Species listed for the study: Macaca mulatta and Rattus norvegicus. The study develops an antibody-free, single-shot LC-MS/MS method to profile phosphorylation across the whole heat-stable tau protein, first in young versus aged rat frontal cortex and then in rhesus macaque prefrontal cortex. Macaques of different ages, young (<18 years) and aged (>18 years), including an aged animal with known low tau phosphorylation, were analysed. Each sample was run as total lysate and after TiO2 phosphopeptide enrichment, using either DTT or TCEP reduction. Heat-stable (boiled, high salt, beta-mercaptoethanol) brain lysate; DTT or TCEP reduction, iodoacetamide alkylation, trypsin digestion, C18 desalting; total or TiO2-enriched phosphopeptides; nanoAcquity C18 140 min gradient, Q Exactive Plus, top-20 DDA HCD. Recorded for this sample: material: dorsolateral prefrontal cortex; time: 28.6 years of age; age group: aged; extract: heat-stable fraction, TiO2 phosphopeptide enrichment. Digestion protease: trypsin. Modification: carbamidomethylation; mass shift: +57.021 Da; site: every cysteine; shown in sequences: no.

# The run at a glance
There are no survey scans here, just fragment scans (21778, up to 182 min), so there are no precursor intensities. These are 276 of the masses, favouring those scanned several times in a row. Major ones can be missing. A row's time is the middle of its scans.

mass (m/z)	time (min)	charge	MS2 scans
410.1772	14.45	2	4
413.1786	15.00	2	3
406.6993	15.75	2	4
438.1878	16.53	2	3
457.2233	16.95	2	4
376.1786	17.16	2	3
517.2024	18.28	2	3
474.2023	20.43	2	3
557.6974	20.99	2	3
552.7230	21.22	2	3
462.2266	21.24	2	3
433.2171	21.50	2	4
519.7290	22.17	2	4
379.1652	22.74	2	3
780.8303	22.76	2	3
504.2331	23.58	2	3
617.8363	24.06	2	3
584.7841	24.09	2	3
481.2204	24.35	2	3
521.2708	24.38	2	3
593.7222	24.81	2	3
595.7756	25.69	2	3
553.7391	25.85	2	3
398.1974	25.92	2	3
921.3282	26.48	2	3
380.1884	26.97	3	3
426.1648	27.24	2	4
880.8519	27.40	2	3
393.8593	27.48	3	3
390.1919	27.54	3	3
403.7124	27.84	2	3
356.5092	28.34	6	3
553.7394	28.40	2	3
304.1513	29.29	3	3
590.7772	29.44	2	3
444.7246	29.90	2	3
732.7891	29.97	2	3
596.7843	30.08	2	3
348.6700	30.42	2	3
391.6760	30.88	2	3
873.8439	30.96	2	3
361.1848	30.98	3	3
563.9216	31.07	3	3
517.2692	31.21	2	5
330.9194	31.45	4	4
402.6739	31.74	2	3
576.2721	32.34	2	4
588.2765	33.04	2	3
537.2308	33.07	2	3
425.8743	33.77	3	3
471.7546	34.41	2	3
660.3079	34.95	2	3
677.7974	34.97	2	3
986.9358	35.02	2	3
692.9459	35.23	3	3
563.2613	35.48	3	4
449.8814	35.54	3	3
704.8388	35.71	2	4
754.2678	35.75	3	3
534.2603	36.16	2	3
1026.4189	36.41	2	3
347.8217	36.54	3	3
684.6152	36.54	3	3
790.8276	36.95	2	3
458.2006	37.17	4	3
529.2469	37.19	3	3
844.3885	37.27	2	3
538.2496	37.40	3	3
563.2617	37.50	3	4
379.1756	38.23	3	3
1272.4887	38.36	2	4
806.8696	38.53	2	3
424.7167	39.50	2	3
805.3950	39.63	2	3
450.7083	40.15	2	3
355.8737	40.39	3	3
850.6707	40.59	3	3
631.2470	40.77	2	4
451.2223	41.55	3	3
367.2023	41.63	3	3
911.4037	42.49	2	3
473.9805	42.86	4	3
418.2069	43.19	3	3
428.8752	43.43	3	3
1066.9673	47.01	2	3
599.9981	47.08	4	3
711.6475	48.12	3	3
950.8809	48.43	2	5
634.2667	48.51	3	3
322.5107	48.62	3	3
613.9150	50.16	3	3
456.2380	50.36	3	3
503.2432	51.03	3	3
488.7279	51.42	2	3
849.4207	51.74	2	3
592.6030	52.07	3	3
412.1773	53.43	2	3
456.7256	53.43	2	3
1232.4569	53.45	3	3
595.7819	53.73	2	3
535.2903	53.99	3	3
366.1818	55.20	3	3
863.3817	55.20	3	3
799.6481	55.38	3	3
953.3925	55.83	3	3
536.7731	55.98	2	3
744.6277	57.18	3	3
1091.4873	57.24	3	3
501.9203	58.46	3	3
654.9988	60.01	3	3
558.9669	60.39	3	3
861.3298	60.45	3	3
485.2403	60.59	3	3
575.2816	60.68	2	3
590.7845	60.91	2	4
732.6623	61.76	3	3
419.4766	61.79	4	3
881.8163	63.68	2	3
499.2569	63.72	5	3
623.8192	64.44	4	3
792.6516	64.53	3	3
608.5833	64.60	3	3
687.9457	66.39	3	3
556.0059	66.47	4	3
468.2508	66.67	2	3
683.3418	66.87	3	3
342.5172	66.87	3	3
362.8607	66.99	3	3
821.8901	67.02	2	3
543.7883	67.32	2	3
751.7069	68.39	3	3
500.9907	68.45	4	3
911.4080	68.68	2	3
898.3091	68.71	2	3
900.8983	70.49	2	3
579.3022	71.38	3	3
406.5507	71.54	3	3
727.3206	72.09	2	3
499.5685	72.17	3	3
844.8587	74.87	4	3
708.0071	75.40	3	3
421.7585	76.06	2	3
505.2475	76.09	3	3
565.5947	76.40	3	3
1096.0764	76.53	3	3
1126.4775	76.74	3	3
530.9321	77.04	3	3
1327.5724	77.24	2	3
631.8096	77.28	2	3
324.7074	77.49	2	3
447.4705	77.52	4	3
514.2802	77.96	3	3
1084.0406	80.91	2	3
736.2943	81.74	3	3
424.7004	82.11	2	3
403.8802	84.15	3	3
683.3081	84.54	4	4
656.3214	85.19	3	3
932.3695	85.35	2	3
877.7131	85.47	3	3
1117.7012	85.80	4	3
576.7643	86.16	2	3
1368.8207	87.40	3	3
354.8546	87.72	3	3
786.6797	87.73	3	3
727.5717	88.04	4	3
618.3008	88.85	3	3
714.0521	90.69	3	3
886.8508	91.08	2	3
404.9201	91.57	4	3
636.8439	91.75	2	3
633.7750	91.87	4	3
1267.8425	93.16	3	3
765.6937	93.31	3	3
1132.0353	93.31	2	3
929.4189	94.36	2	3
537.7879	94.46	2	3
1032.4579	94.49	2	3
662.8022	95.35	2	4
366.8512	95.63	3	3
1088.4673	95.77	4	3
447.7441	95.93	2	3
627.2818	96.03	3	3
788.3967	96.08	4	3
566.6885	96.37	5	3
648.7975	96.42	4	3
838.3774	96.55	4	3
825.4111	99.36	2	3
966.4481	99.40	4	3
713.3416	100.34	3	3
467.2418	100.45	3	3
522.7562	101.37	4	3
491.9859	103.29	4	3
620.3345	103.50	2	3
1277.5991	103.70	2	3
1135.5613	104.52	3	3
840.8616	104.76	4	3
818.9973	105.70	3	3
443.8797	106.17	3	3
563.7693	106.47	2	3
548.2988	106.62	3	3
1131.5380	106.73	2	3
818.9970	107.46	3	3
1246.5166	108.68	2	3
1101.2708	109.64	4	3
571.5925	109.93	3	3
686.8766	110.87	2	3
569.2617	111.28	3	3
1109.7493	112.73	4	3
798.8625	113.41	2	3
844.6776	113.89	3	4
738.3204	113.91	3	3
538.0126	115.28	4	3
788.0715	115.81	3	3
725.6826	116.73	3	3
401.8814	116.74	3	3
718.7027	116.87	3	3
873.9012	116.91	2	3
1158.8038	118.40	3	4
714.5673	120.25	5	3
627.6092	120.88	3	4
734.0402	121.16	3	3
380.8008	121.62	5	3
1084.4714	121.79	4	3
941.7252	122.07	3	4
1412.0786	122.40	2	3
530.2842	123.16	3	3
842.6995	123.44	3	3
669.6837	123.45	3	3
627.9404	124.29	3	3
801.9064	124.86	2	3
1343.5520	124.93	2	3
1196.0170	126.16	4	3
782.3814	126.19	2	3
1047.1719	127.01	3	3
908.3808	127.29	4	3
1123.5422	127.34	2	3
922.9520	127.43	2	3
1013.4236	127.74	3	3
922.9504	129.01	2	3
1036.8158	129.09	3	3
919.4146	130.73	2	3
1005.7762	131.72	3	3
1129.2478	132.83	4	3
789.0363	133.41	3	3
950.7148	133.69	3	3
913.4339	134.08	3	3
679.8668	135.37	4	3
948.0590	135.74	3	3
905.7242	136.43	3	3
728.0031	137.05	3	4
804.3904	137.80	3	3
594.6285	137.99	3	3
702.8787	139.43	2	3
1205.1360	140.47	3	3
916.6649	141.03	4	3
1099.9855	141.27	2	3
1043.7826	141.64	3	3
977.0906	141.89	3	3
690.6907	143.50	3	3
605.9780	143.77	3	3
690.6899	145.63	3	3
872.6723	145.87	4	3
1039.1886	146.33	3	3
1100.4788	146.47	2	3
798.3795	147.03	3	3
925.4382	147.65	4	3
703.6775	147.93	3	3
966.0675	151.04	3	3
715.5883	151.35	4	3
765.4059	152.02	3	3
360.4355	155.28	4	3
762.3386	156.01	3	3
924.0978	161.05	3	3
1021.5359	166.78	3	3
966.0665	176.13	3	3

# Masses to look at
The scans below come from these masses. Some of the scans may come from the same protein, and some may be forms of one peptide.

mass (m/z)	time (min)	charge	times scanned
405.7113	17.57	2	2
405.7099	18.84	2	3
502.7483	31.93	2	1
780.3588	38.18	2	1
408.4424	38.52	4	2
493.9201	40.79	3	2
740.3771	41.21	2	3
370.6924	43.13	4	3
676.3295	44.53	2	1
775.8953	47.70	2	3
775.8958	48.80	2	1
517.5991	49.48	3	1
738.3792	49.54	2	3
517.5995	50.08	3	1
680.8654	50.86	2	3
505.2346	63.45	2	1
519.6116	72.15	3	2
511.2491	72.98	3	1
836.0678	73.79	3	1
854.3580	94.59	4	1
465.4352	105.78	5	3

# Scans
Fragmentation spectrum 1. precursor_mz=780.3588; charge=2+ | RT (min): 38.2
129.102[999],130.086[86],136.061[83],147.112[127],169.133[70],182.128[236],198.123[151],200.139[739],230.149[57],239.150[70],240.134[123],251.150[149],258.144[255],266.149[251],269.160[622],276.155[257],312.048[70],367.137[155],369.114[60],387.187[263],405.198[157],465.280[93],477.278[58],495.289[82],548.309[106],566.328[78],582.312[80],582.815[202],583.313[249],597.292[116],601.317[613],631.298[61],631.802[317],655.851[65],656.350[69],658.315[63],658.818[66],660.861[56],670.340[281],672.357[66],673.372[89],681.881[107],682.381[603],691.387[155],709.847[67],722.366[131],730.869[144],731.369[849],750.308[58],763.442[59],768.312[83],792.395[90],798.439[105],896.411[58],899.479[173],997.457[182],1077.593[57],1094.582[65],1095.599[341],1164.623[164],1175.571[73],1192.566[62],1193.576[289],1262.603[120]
Fragment annotation:
147.11 y1 +K
276.16 y2 +E
405.20 y3 +E
601.32 y5 +PV
768.31 y6 +S(ph)
896.41 y7 +K
997.46 y8 +T
1193.58 y10 +PV
597.29 y10++
200.14 b2 +AK
367.14 b3 +S(ph)
792.40 b7
129.10 y1-H2O
130.09 y1-NH3
258.14 y2-H2O
387.19 y3-H2O
583.31 y5-H2O
670.34 y6-H3PO4
750.31 y6-H2O
798.44 y7-H3PO4
899.48 y8-H3PO4
1095.60 y10-H3PO4
1175.57 y10-H2O
548.31 y10-H3PO4++
1262.60 y11-H3PO4
631.80 y11-H3PO4++
182.13 b2-H2O
269.16 b3-H3PO4
465.28 b5-H3PO4
566.33 b6-H3PO4
658.32 b12-H3PO4++
731.37 prec-H3PO4++
230.15 internal TK
658.82 b12-H3PO4++ iso1
Match: AKS(ph)PVTKS(ph)PVEEK (prob. 0.99)

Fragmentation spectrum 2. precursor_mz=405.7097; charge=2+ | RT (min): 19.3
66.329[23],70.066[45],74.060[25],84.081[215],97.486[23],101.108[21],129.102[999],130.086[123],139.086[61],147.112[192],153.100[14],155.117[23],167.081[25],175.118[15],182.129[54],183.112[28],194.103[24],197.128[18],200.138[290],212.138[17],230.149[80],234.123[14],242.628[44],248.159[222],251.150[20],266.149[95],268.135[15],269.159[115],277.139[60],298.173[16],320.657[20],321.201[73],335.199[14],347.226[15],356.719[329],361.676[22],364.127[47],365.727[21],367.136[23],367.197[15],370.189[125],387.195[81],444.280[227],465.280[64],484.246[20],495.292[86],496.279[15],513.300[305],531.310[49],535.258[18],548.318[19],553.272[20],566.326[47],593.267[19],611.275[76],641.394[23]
Relative to scan 1, this peptide measures about 749.30 Da lighter. Recurring here: that scan's b2, b3 and y1. Moved by the same mass: scan 1's y8 to 248.16 (y2 here), y10 to 444.28 (y4 here).
Fragment annotation:
147.11 y1 +K
248.16 y2 +T
347.23 y3 +V
444.28 y4 +P
611.28 y5 +S(ph)
370.19 y6++ +K
200.14 b2 +AK
367.14 b3 +S(ph)
129.10 y1-H2O
130.09 y1-NH3
230.15 y2-H2O
513.30 y5-H3PO4
593.27 y5-H2O
641.39 y6-H3PO4
321.20 y6-H3PO4++
361.68 y6-NH3++
182.13 b2-H2O
183.11 b2-NH3
269.16 b3-H3PO4
465.28 b5-H3PO4
566.33 b6-H3PO4
356.72 prec-H3PO4++
197.13 internal PV
298.17 internal PVT
364.13 internal S(ph)PV
70.07 imm. P
74.06 imm. T
84.08 imm. K-NH3
101.11 imm. K
Match: AKS(ph)PVTK (prob. 0.98)

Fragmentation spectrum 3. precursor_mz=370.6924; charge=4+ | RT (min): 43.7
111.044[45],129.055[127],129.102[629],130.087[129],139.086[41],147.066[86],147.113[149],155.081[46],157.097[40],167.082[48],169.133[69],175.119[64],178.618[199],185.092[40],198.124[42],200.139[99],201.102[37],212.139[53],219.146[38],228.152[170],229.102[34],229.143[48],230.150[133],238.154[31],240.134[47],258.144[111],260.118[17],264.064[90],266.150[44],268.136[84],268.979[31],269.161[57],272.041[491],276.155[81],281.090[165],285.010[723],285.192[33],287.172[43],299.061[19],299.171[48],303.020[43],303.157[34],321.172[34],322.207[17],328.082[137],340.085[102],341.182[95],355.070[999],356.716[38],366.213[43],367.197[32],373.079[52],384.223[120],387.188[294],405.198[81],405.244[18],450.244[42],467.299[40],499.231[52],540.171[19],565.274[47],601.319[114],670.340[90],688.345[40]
Relative to scan 1, the neutral mass is about 79.96 Da lighter. The peaks in common include scan 1's b2, y1, y2, y3 and y5. Shifted by that mass: scan 1's b3 to 287.17.
Fragment annotation:
147.11 y1 +K
276.16 y2 +E
405.20 y3 +E
601.32 y5 +PV
499.23 y8++ +TKS(ph)
200.14 b2 +AK
287.17 b3 +S
384.22 b4 +P
129.10 y1-H2O
130.09 y1-NH3
258.14 y2-H2O
387.19 y3-H2O
670.34 y6-H3PO4
450.24 y8-H3PO4++
269.16 b3-H2O
366.21 b4-H2O
367.20 b4-NH3
Match: AKSPVTKS(ph)PVEEK (prob. 0.55); or AKSPVT(ph)KSPVEEK (prob. 0.40)

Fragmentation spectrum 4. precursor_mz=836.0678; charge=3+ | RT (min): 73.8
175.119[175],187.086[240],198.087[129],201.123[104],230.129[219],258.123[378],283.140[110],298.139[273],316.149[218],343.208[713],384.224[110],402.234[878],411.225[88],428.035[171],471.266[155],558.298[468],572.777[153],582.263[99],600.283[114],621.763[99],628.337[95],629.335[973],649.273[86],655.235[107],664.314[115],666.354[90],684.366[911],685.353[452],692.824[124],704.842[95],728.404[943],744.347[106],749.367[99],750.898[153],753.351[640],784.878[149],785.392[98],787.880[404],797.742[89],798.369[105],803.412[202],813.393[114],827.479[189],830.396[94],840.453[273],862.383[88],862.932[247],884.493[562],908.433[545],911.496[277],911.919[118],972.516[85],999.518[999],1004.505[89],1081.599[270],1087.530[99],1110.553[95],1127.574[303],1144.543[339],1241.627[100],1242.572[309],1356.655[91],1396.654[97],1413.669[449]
Fragment annotation:
402.23 y4
684.37 y7 +PGQ
840.45 y9 +GV
911.50 y10 +A
1081.60 y12 +GL
750.90 y16++
649.27 b14++
862.38 b19++
911.92 b20++ +V
384.22 y4-H2O
666.35 y7-H2O
198.09 b3-H2O
908.43 b11-H3PO4
600.28 b14-H3PO4++
664.31 b15-H3PO4++
692.82 b16-H3PO4++
749.37 b17-H3PO4++
784.88 b18-H3PO4++
813.39 b19-H3PO4++
862.93 b20-H3PO4++
803.41 prec-H3PO4+++
830.40 prec-NH3+++
283.14 internal PGQ
Match: GSAGQAGRPGS(ph)PGHQGLAGVPGQPGTK (prob. 0.75); or GS(ph)AGQAGRPGSPGHQGLAGVPGQPGTK (prob. 0.15)

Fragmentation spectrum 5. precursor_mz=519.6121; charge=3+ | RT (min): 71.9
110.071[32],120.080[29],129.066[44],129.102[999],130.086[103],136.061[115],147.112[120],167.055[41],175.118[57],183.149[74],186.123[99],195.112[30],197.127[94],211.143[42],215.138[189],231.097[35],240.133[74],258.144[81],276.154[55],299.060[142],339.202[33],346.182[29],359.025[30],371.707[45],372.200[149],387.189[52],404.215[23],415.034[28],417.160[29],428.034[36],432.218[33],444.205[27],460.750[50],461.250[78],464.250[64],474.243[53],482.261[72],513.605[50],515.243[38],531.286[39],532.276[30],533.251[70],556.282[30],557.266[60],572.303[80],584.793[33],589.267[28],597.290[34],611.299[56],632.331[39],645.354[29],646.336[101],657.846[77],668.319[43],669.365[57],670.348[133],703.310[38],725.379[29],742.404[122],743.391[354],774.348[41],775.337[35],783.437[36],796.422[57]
Fragment annotation:
147.11 y1 +K
276.15 y2 +E
404.22 y3 +Q
533.25 y4 +Q(deam)
646.34 y5 +L
743.39 y6 +P
372.20 y6++
657.85 y11++
129.10 y1-H2O
130.09 y1-NH3
258.14 y2-H2O
387.19 y3-NH3
515.24 y4-H2O
725.38 y6-H2O
584.79 y10-H2O++
482.26 b4-H2O
611.30 b5-H2O
668.32 b6-H2O
796.42 b7-H2O
632.33 b11-H2O++
215.14 a2
513.61 prec-H2O+++
444.21 internal KEEG
597.29 internal PLQ(deam)QE
Match: EIKEEGKPLQ(deam)QEK (prob. 0.85); or EIKEEGKPLQQ(deam)EK (prob. 0.10)

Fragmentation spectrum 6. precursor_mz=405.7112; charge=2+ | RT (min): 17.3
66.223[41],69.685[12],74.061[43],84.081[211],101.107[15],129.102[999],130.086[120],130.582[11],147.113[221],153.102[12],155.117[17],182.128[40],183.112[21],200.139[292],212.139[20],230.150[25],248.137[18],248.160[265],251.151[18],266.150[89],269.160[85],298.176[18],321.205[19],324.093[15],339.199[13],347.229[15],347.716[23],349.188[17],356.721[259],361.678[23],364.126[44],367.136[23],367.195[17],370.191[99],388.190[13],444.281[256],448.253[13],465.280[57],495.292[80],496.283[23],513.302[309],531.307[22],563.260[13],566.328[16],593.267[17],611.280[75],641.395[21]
Same precursor as scan 2, but 2 min earlier. Shared peaks include that scan's b2, b3, y1, y2, y3, y4, y5 and y6++.
Fragment annotation:
147.11 y1 +K
248.16 y2 +T
347.23 y3 +V
444.28 y4 +P
611.28 y5 +S(ph)
370.19 y6++ +K
200.14 b2 +AK
367.14 b3 +S(ph)
563.26 b5 +PV
129.10 y1-H2O
130.09 y1-NH3
230.15 y2-H2O
513.30 y5-H3PO4
593.27 y5-H2O
641.40 y6-H3PO4
321.21 y6-H3PO4++
361.68 y6-NH3++
182.13 b2-H2O
183.11 b2-NH3
269.16 b3-H3PO4
465.28 b5-H3PO4
566.33 b6-H3PO4
356.72 prec-H3PO4++
298.18 internal PVT
364.13 internal S(ph)PV
74.06 imm. T
84.08 imm. K-NH3
101.11 imm. K
Match: AKS(ph)PVTK (prob. 0.98)

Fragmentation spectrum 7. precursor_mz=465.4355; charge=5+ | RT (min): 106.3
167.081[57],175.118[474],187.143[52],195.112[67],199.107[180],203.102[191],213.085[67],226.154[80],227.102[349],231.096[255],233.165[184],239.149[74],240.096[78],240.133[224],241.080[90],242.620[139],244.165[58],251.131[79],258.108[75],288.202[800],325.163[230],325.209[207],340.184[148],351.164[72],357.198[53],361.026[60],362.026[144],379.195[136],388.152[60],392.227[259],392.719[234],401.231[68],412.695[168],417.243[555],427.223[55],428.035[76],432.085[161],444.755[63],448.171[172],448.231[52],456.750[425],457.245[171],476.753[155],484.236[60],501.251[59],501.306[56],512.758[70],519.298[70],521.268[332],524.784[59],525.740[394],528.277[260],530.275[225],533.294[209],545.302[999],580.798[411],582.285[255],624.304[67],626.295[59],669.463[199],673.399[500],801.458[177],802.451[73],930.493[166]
Fragment annotation: no ion series assigned
Match: no reliable match

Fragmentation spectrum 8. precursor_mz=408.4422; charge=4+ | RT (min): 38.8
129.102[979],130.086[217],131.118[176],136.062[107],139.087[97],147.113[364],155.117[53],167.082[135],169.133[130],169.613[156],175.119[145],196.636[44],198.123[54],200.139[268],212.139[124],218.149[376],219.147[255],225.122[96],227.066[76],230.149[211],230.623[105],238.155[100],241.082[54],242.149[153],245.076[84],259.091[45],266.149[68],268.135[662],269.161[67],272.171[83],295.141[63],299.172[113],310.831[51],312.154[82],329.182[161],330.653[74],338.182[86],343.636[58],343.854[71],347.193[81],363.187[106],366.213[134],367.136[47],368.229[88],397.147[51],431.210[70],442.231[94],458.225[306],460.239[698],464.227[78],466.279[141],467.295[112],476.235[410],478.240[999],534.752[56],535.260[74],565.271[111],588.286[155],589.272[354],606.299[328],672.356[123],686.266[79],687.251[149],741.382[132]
Compared with scan 6, the neutral mass is about 820.33 Da heavier. The peaks in common include that scan's b2, b3 and y1.
Fragment annotation:
147.11 y1 +K
218.15 y2 +A
347.19 y3 +E
476.24 y4 +E
672.36 y6 +PV
534.75 y9++ +TKS(ph)
200.14 b2 +AK
367.14 b3 +S(ph)
129.10 y1-H2O
130.09 y1-NH3
329.18 y3-H2O
458.23 y4-H2O
741.38 y7-H3PO4
269.16 b3-H3PO4
366.21 b4-H3PO4
431.21 b8-H3PO4++
397.15 internal TKS(ph)
Match: AKS(ph)PVTKS(ph)PVEEAK (prob. 0.80); or AKS(ph)PVT(ph)KSPVEEAK (prob. 0.15)

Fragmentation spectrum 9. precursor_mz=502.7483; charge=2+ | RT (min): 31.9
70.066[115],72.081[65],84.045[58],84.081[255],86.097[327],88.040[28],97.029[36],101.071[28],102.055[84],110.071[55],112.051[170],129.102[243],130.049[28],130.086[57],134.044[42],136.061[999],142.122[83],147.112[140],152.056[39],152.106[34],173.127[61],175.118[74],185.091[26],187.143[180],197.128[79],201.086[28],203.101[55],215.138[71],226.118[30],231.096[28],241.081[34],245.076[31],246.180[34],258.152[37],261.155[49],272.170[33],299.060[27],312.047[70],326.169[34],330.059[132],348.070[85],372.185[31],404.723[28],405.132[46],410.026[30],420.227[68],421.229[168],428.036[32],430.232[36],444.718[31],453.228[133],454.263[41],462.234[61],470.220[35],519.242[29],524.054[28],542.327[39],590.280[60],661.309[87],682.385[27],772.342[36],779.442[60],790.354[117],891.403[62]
Fragment annotation:
147.11 y1 +K
261.16 y2 +N
519.24 y4 +EQ(deam)
590.28 y5 +A
661.31 y6 +A
790.35 y7 +E
891.40 y8 +T
215.14 b2 +LT
129.10 y1-H2O
130.09 y1-NH3
372.19 y3-H2O
772.34 y7-H2O
197.13 b2-H2O
326.17 b3-H2O
187.14 a2
84.05 imm. E-H2O
84.08 imm. K-NH3
86.10 imm. L/I
102.06 imm. E
Match: LTEAAEQ(deam)NK (prob. 0.95)

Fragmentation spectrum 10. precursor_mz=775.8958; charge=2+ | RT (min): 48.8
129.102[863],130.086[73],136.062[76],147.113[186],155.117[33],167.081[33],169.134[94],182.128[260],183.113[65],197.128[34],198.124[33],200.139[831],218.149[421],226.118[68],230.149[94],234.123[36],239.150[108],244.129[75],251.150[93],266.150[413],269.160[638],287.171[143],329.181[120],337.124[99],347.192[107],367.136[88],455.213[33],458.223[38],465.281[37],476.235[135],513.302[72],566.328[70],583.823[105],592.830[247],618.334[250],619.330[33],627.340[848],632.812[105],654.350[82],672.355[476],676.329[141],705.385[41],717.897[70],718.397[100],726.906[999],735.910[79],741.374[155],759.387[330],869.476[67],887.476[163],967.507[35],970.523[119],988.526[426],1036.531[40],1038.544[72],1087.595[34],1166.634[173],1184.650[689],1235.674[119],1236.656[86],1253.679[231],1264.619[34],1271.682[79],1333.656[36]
Against scan 6, the neutral mass is about 740.37 Da heavier. The peaks in common include scan 6's b2, b3 and y1. Moved by the same mass: scan 6's y2 to 988.53 (y9 here), y3 to 1087.60 (y10 here), y4 to 1184.65 (y11 here).
Fragment annotation:
147.11 y1 +K
218.15 y2 +A
347.19 y3 +E
476.24 y4 +E
672.36 y6 +PV
759.39 y7 +S
887.48 y8 +K
988.53 y9 +T
1087.60 y10 +V
1184.65 y11 +P
592.83 y11++
676.33 y12++ +S(ph)
200.14 b2 +AK
367.14 b3 +S(ph)
129.10 y1-H2O
130.09 y1-NH3
329.18 y3-H2O
458.22 y4-H2O
654.35 y6-H2O
741.37 y7-H2O
869.48 y8-H2O
970.52 y9-H2O
1166.63 y11-H2O
583.82 y11-H2O++
1253.68 y12-H3PO4
627.34 y12-H3PO4++
182.13 b2-H2O
183.11 b2-NH3
269.16 b3-H3PO4
465.28 b5-H3PO4
566.33 b6-H3PO4
618.33 b12-H3PO4++
726.91 prec-H3PO4++
169.13 internal PV-CO
197.13 internal PV
230.15 internal TK
455.21 internal PVEE
513.30 internal PVTKS
Match: AKS(ph)PVTKSPVEEAK (prob. 0.99)

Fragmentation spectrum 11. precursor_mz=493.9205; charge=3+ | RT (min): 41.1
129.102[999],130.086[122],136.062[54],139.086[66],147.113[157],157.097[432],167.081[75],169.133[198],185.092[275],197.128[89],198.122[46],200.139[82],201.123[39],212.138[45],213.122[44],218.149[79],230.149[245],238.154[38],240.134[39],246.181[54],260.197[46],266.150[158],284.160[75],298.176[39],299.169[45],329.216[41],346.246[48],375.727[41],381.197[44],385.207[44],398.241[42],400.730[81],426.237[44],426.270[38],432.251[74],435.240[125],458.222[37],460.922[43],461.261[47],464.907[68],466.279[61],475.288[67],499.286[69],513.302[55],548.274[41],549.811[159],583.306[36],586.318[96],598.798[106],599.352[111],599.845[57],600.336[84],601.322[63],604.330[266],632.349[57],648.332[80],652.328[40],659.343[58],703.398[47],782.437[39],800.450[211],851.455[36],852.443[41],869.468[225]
Fragment annotation:
147.11 y1 +K
218.15 y2 +A
346.25 y3 +K
475.29 y4 +E
604.33 y5 +E
703.40 y6 +V
800.45 y7 +P
400.73 y7++
548.27 y9++ +KS(ph)
598.80 y10++ +T
648.33 y11++ +V
464.91 y12+++ +P
185.09 b2 +SP
284.16 b3 +V
385.21 b4 +T
513.30 b5 +K
129.10 y1-H2O
130.09 y1-NH3
200.14 y2-H2O
201.12 y2-NH3
329.22 y3-NH3
586.32 y5-H2O
782.44 y7-H2O
869.47 y8-H3PO4
435.24 y8-H3PO4++
499.29 y9-H3PO4++
549.81 y10-H3PO4++
167.08 b2-H2O
266.15 b3-H2O
157.10 a2
461.26 prec-H3PO4+++
169.13 internal PV-CO
197.13 internal PV
212.14 internal TK-H2O
230.15 internal TK
298.18 internal PVT
426.27 internal PVTK
458.22 internal EEKA
583.31 internal PVEEK
Match: SPVTKS(ph)PVEEKAK (prob. 0.99)

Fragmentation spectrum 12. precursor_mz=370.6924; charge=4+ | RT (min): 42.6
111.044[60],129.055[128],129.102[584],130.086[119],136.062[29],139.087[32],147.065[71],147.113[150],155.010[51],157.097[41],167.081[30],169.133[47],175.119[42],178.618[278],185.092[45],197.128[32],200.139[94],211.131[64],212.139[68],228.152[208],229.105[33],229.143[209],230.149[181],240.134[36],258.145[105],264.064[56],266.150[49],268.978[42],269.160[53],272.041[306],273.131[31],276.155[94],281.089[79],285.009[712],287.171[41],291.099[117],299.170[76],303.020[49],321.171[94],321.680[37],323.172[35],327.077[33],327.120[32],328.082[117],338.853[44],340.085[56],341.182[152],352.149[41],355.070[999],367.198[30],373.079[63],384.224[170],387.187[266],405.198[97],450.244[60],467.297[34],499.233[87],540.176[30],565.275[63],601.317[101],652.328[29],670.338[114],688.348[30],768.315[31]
Relative to scan 1, the neutral mass is about 79.96 Da lighter. Recurring here: scan 1's b2, y1, y2, y3, y5 and y6. Shifted by that mass: that scan's b3 to 287.17.
Fragment annotation:
147.11 y1 +K
276.16 y2 +E
405.20 y3 +E
601.32 y5 +PV
768.32 y6 +S(ph)
499.23 y8++ +TK
200.14 b2 +AK
287.17 b3 +S
384.22 b4 +P
129.10 y1-H2O
130.09 y1-NH3
258.15 y2-H2O
387.19 y3-H2O
670.34 y6-H3PO4
450.24 y8-H3PO4++
269.16 b3-H2O
367.20 b4-NH3
Match: AKSPVTKS(ph)PVEEK (prob. 0.85); or AKSPVT(ph)KSPVEEK (prob. 0.15)

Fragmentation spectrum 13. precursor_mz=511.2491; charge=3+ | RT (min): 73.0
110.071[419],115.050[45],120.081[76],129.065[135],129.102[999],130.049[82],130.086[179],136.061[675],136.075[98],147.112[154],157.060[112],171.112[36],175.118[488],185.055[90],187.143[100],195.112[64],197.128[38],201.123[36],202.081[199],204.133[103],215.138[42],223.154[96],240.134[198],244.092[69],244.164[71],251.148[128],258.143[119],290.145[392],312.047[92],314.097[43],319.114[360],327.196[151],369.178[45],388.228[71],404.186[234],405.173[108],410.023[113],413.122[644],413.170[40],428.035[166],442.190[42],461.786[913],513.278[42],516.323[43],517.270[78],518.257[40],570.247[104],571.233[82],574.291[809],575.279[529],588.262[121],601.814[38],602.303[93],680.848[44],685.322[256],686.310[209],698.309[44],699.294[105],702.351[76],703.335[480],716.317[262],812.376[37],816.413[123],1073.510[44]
Fragment annotation:
175.12 y1 +R
290.15 y2 +D
404.19 y3 +N
517.27 y4 +L
574.29 y5 +G
703.34 y6 +Q(deam)
816.41 y7 +L
1073.51 y9 +EQ
202.08 b2 +SN
588.26 b5 +EKE
716.32 b6 +Q
685.32 y6-H2O
686.31 y6-NH3
185.06 b2-NH3
314.10 b3-NH3
442.19 b4-NH3
570.25 b5-H2O
571.23 b5-NH3
698.31 b6-H2O
699.29 b6-NH3
812.38 b7-NH3
Match: SNEKEQLQ(deam)GLNDR (prob. 0.50); or SNEKEQLQGLN(deam)DR (prob. 0.50)

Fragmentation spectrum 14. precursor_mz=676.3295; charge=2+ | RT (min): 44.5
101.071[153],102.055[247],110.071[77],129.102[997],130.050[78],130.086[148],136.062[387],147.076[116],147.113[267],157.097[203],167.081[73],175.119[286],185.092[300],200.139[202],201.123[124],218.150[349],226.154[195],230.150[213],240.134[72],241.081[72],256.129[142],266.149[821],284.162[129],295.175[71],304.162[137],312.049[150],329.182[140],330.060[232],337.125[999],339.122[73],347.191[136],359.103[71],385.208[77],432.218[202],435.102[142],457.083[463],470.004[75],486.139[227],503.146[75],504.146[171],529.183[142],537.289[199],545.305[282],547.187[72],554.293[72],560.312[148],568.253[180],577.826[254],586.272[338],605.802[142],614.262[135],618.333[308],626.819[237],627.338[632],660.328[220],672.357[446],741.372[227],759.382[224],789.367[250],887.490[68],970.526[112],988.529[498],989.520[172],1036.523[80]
Compared with scan 10, this peptide measures about 199.13 Da lighter. Shared peaks include that scan's y1, y2, y3, y6, y7, y8 and y9.
Fragment annotation:
147.11 y1 +K
218.15 y2 +A
347.19 y3 +E
672.36 y6 +PVE
759.38 y7 +S
887.49 y8 +K
988.53 y9 +T
129.10 y1-H2O
130.09 y1-NH3
200.14 y2-H2O
201.12 y2-NH3
329.18 y3-H2O
741.37 y7-H2O
970.53 y9-H2O
167.08 b2-H3PO4
266.15 b3-H3PO4
1036.52 b10-H3PO4
554.29 b11-H3PO4++
627.34 prec-H3PO4++
284.16 internal SPV
102.06 imm. E
Match: S(ph)PVTKSPVEEAK (prob. 0.95)

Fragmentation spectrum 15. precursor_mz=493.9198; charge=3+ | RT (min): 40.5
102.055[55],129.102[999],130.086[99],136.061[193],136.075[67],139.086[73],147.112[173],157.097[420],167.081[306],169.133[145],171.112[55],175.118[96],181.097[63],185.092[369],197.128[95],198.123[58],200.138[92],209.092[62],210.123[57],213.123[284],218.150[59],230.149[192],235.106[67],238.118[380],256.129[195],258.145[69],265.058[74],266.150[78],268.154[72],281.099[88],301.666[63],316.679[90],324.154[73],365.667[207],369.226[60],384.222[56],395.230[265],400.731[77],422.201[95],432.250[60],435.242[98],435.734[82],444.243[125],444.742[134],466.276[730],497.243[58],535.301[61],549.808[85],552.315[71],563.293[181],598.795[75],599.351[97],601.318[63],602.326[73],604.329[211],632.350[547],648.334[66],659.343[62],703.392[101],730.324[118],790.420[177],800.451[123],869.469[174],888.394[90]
The same precursor as scan 11. Recurring here: scan 11's y1, y2, y5, y6, y7, y7++, y10++ and y11++.
Fragment annotation:
147.11 y1 +K
218.15 y2 +A
604.33 y5 +EEK
703.39 y6 +V
800.45 y7 +P
400.73 y7++
598.80 y10++ +TKS(ph)
648.33 y11++ +V
185.09 b2 +SP
129.10 y1-H2O
130.09 y1-NH3
200.14 y2-H2O
869.47 y8-H3PO4
435.24 y8-H3PO4++
549.81 y10-H3PO4++
599.35 y11-H3PO4++
167.08 b2-H2O
266.15 b3-H2O
157.10 a2
102.06 imm. E
Match: SPVTKS(ph)PVEEKAK (prob. 0.90); or SPVT(ph)KSPVEEKAK (prob. 0.05)

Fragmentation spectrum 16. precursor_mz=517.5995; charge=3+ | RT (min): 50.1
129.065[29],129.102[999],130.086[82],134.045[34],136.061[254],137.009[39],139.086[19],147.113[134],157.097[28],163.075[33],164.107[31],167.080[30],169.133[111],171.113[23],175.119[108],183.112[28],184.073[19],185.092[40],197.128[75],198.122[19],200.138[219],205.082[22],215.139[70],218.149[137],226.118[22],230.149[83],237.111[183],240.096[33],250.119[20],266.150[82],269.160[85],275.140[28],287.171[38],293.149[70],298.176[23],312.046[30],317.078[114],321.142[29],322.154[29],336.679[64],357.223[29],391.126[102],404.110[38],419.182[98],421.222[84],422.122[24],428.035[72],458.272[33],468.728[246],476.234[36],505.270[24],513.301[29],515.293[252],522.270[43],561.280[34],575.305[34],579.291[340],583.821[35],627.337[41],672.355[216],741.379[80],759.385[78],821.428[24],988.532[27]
Fragment annotation:
147.11 y1 +K
218.15 y2 +A
476.23 y4 +EE
575.31 y5 +V
672.36 y6 +P
336.68 y6++
759.39 y7 +S
200.14 b2 +AK
287.17 b3 +S
129.10 y1-H2O
130.09 y1-NH3
741.38 y7-H2O
583.82 y11-H3PO4++
627.34 y12-H3PO4++
183.11 b2-NH3
269.16 b3-H2O
Match: AKSPVT(ph)KSPVEEAK (prob. 0.40); or AKS(ph)PVTKSPVEEAK (prob. 0.35); or AKSPVTKS(ph)PVEEAK (prob. 0.25)

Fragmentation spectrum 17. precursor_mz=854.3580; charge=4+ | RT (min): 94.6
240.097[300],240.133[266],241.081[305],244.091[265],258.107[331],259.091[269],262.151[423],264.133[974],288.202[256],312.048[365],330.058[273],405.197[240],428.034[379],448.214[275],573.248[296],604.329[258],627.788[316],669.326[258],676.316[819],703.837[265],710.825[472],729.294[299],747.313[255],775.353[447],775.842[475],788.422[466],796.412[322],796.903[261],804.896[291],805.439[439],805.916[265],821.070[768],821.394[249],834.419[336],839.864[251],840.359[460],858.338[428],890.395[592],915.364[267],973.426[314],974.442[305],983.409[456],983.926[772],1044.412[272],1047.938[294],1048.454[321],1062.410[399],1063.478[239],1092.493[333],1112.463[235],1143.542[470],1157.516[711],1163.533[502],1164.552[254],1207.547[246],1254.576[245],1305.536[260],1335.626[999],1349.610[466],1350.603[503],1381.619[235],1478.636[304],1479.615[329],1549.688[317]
Fragment annotation:
405.20 y3 +EEK
604.33 y5 +AK
834.42 y7 +TE
1092.49 y9 +EE
1163.53 y10 +A
1349.61 y12 +GE
1478.64 y13 +E
1549.69 y14 +A
775.35 y14++
839.86 y15++ +E
890.40 y16++ +T
983.41 y18++ +GE
1047.94 y19++ +E
1112.46 y20++ +E
747.31 b7
1062.41 b10 +EGE
729.29 b7-H2O
858.34 b8-H2O
915.36 b9-H2O
1044.41 b10-H2O
240.10 internal AEG-H2O
258.11 internal AEG
840.36 y15++ iso1
1350.60 y12 iso1
Match: EGSSEKEEGEQEEGETEAEGEAEETEAKEEK selected as M+1 (prob. 0.95)

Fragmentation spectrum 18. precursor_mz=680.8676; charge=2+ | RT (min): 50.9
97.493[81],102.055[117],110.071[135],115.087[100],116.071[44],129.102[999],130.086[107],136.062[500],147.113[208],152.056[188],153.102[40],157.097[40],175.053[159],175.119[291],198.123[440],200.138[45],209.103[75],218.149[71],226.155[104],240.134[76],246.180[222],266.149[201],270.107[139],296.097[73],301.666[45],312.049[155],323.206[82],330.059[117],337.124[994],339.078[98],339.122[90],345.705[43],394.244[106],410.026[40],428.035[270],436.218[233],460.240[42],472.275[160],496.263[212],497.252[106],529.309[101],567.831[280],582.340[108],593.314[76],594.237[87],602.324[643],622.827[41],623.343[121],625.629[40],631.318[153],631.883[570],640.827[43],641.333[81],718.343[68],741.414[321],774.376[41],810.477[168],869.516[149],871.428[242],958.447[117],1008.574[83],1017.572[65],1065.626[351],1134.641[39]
Fragment annotation:
147.11 y1 +K
246.18 y2 +V
472.28 y4 +PE
741.41 y7 +PTA
869.52 y8 +K
1065.63 y10 +PV
296.10 b2 +KS(ph)
129.10 y1-H2O
130.09 y1-NH3
1134.64 y11-H3PO4
567.83 y11-H3PO4++
198.12 b2-H3PO4
394.24 b4-H3PO4
871.43 b8-H2O
436.22 b8-H2O++
1017.57 b10-H3PO4
631.88 prec-H3PO4++
102.06 imm. E
Match: KS(ph)PVKPTAPEVK (prob. 0.99)

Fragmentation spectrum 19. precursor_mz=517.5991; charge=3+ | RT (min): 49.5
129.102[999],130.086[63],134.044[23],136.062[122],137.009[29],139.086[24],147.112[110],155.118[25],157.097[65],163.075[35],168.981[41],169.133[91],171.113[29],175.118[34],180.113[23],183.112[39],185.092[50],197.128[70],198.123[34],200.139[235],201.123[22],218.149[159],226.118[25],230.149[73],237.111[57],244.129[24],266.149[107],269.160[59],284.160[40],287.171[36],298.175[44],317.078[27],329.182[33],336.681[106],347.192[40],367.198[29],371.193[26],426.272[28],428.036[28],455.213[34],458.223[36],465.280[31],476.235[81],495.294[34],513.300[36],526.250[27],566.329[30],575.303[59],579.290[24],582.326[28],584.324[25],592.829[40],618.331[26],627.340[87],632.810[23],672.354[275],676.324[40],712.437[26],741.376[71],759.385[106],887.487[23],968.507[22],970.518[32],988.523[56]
The same neutral mass as scan 10, at another charge. Shared peaks include that scan's y3, y4, y6, y7, y8, y9, y11++ and y12++.
Fragment annotation:
147.11 y1 +K
218.15 y2 +A
347.19 y3 +E
476.24 y4 +E
575.30 y5 +V
672.35 y6 +P
336.68 y6++
759.39 y7 +S
887.49 y8 +K
988.52 y9 +T
592.83 y11++ +PV
676.32 y12++ +S(ph)
200.14 b2 +AK
129.10 y1-H2O
130.09 y1-NH3
201.12 y2-NH3
329.18 y3-H2O
458.22 y4-H2O
741.38 y7-H2O
371.19 y7-H2O++
970.52 y9-H2O
627.34 y12-H3PO4++
183.11 b2-NH3
269.16 b3-H3PO4
465.28 b5-H3PO4
566.33 b6-H3PO4
618.33 b12-H3PO4++
157.10 internal SP-CO
169.13 internal PV-CO
185.09 internal SP
197.13 internal PV
230.15 internal TK
266.15 internal SPV-H2O
284.16 internal SPV
298.18 internal PVT
426.27 internal PVTK
455.21 internal PVEE
513.30 internal PVTKS
526.25 internal PVEEA
Match: AKS(ph)PVTKSPVEEAK (prob. 0.85); or AKSPVTKS(ph)PVEEAK (prob. 0.10)

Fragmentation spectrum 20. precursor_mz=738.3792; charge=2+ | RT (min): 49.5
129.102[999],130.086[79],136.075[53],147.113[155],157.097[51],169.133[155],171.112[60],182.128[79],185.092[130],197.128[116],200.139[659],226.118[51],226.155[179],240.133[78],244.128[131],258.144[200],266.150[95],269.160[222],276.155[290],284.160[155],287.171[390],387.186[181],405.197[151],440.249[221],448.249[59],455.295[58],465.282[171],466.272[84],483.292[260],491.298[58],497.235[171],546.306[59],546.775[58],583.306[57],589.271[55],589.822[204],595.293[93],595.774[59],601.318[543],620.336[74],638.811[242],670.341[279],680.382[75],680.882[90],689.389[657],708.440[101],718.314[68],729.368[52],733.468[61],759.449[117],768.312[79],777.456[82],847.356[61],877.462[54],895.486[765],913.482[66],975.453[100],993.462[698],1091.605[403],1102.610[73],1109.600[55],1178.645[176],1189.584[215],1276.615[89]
Fragment annotation:
147.11 y1 +K
276.16 y2 +E
405.20 y3 +E
601.32 y5 +PV
768.31 y6 +S(ph)
993.46 y8 +PK
497.24 y8++
546.78 y9++ +V
1189.58 y10 +P
595.29 y10++
1276.62 y11 +S
638.81 y11++
200.14 b2 +AK
287.17 b3 +S
483.29 b5 +PV
708.44 b7 +PK
129.10 y1-H2O
130.09 y1-NH3
258.14 y2-H2O
387.19 y3-H2O
583.31 y5-H2O
670.34 y6-H3PO4
895.49 y8-H3PO4
975.45 y8-H2O
448.25 y8-H3PO4++
1091.61 y10-H3PO4
546.31 y10-H3PO4++
1178.65 y11-H3PO4
589.82 y11-H3PO4++
182.13 b2-H2O
269.16 b3-H2O
465.28 b5-H2O
777.46 b8-H3PO4
455.30 a5
689.39 prec-H3PO4++
729.37 prec-H2O++
157.10 internal SP-CO
169.13 internal PV-CO
185.09 internal SP
197.13 internal PV
226.16 internal PK
266.15 internal SPV-H2O
284.16 internal SPV
589.27 internal PVPKS(ph)
718.31 internal PKS(ph)PVE
Match: AKSPVPKS(ph)PVEEK (prob. 0.99)

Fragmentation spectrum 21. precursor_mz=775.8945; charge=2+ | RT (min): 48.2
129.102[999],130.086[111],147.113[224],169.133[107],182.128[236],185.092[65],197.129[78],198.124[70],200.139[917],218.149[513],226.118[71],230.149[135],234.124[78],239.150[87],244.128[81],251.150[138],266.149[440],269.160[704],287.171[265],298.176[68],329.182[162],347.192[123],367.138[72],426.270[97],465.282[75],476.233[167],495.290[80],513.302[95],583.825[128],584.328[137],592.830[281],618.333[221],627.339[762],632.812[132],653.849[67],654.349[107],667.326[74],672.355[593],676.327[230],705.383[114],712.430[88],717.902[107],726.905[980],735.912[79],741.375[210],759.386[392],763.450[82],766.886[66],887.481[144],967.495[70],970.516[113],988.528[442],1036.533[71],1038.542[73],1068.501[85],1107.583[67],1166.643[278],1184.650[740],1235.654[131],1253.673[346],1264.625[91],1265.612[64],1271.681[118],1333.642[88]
The same neutral mass as scan 19, at another charge. Shared peaks include that scan's y3, y4, y6, y7, y8, y9, y11++ and y12++.
Fragment annotation:
147.11 y1 +K
218.15 y2 +A
347.19 y3 +E
476.23 y4 +E
672.36 y6 +PV
759.39 y7 +S
887.48 y8 +K
988.53 y9 +T
1184.65 y11 +PV
592.83 y11++
676.33 y12++ +S(ph)
200.14 b2 +AK
367.14 b3 +S(ph)
1333.64 b12
667.33 b12++
129.10 y1-H2O
130.09 y1-NH3
329.18 y3-H2O
654.35 y6-H2O
741.38 y7-H2O
970.52 y9-H2O
1166.64 y11-H2O
583.83 y11-H2O++
1253.67 y12-H3PO4
627.34 y12-H3PO4++
182.13 b2-H2O
269.16 b3-H3PO4
465.28 b5-H3PO4
1235.65 b12-H3PO4
618.33 b12-H3PO4++
653.85 b13-H3PO4++
726.91 prec-H3PO4++
766.89 prec-H2O++
169.13 internal PV-CO
185.09 internal SP
197.13 internal PV
230.15 internal TK
298.18 internal PVT
426.27 internal PVTK
513.30 internal PVTKS
584.33 y11-H2O++ iso1
Match: AKS(ph)PVTKSPVEEAK (prob. 0.90)

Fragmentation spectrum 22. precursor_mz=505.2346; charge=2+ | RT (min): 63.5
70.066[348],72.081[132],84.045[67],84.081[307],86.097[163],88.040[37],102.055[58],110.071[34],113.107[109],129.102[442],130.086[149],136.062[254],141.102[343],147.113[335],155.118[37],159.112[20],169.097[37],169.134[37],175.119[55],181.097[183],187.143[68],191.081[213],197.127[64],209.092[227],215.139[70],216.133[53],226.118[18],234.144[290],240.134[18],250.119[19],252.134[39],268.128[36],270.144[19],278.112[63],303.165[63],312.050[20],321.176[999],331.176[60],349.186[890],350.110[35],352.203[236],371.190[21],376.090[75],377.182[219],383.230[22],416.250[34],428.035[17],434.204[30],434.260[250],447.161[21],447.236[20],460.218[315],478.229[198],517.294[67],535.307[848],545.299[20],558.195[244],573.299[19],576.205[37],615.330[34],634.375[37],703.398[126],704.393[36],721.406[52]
Fragment annotation:
147.11 y1 +K
234.14 y2 +S
321.18 y3 +S
434.26 y4 +I
535.31 y5 +T
634.38 y6 +V
209.09 b2 +(pyro)-QP
376.09 b3 +S(ph)
576.21 b5 +VT
129.10 y1-H2O
130.09 y1-NH3
216.13 y2-H2O
303.17 y3-H2O
416.25 y4-H2O
517.29 y5-H2O
703.40 y7-H3PO4
352.20 y7-H3PO4++
191.08 b2-H2O
278.11 b3-H3PO4
377.18 b4-H3PO4
478.23 b5-H3PO4
558.20 b5-H2O
84.05 a1
181.10 a2
187.14 internal TI-CO
197.13 internal TI-H2O
215.14 internal TI
70.07 imm. P
72.08 imm. V
84.08 imm. K-NH3
86.10 imm. L/I
Match: (pyro)-QPS(ph)VTISSK (prob. 0.99)

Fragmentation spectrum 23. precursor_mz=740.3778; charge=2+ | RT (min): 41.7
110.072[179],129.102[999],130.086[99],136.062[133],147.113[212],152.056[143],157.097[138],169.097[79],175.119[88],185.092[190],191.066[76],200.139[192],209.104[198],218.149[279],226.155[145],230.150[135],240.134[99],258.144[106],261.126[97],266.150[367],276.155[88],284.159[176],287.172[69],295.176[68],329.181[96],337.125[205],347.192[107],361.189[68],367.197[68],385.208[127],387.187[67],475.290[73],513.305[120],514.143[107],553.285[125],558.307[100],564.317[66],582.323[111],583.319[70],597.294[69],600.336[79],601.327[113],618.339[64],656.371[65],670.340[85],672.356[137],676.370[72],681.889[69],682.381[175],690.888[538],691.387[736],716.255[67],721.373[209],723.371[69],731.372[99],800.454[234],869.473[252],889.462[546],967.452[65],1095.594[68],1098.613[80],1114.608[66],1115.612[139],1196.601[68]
Same neutral mass as scan 11, at another charge. Recurring here: scan 11's b2, b3, b4, b5, y1, y2, y4 and y7.
Fragment annotation:
147.11 y1 +K
218.15 y2 +A
475.29 y4 +EK
800.45 y7 +PVE
967.45 y8 +S(ph)
1196.60 y10 +TK
185.09 b2 +SP
284.16 b3 +V
385.21 b4 +T
513.31 b5 +K
129.10 y1-H2O
130.09 y1-NH3
200.14 y2-H2O
869.47 y8-H3PO4
1098.61 y10-H3PO4
266.15 b3-H2O
367.20 b4-H2O
582.32 b6-H3PO4
618.34 b12-H3PO4++
157.10 a2
691.39 prec-H3PO4++
731.37 prec-H2O++
329.18 internal EKA
387.19 internal EEK
Match: SPVTKS(ph)PVEEKAK (prob. 0.98)

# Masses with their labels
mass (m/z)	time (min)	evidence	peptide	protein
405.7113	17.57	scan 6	AKS(ph)PVTK	NEFM
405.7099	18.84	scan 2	AKS(ph)PVTK	NEFM
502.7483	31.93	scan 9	LTEAAEQ(deam)NK	NEFM
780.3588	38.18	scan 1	AKS(ph)PVTKS(ph)PVEEK	NEFM
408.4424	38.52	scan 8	AKS(ph)PVTKS(ph)PVEEAK (site uncertain)	NEFM
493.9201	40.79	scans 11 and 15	SPVTKS(ph)PVEEKAK	NEFM
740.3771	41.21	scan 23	SPVTKS(ph)PVEEKAK	NEFM
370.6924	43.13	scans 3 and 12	AKSPVTKS(ph)PVEEK (site uncertain)	NEFM
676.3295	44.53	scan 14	S(ph)PVTKSPVEEAK	NEFM
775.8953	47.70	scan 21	AKS(ph)PVTKSPVEEAK	NEFM
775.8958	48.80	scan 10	AKS(ph)PVTKSPVEEAK	NEFM
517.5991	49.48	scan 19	AKS(ph)PVTKSPVEEAK (site uncertain)	NEFM
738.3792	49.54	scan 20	AKSPVPKS(ph)PVEEK	NEFM
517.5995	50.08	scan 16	AKSPVT(ph)KSPVEEAK (site uncertain)	NEFM
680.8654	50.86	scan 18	KS(ph)PVKPTAPEVK	NEFM
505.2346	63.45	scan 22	(pyro)-QPS(ph)VTISSK	NEFM
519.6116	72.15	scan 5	EIKEEGKPLQ(deam)QEK (site uncertain)	NEFM
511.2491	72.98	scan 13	SNEKEQLQ(deam)GLNDR (site uncertain)	NEFM
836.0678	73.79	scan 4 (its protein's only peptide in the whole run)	GSAGQAGRPGS(ph)PGHQGLAGVPGQPGTK (site uncertain)	COL9A2 (rests on one peptide)
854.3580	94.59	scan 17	EGSSEKEEGEQEEGETEAEGEAEETEAKEEK selected as M+1	NEFM
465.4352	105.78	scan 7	unknown	-

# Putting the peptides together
- Scans 1, 2, 3, 5, 6, 8, 9, 10, 11, 12, 13, 14, 15, 16, 17, 18, 19, 20, 21, 22 and 23: 12 peptides of Neurofilament medium polypeptide (NEFM, F6XT64). These scans cover residues 99-111, 299-307, 428-436, 511-522, 559-589, 616-643, 681-694 and 763-775 of its 919 residues.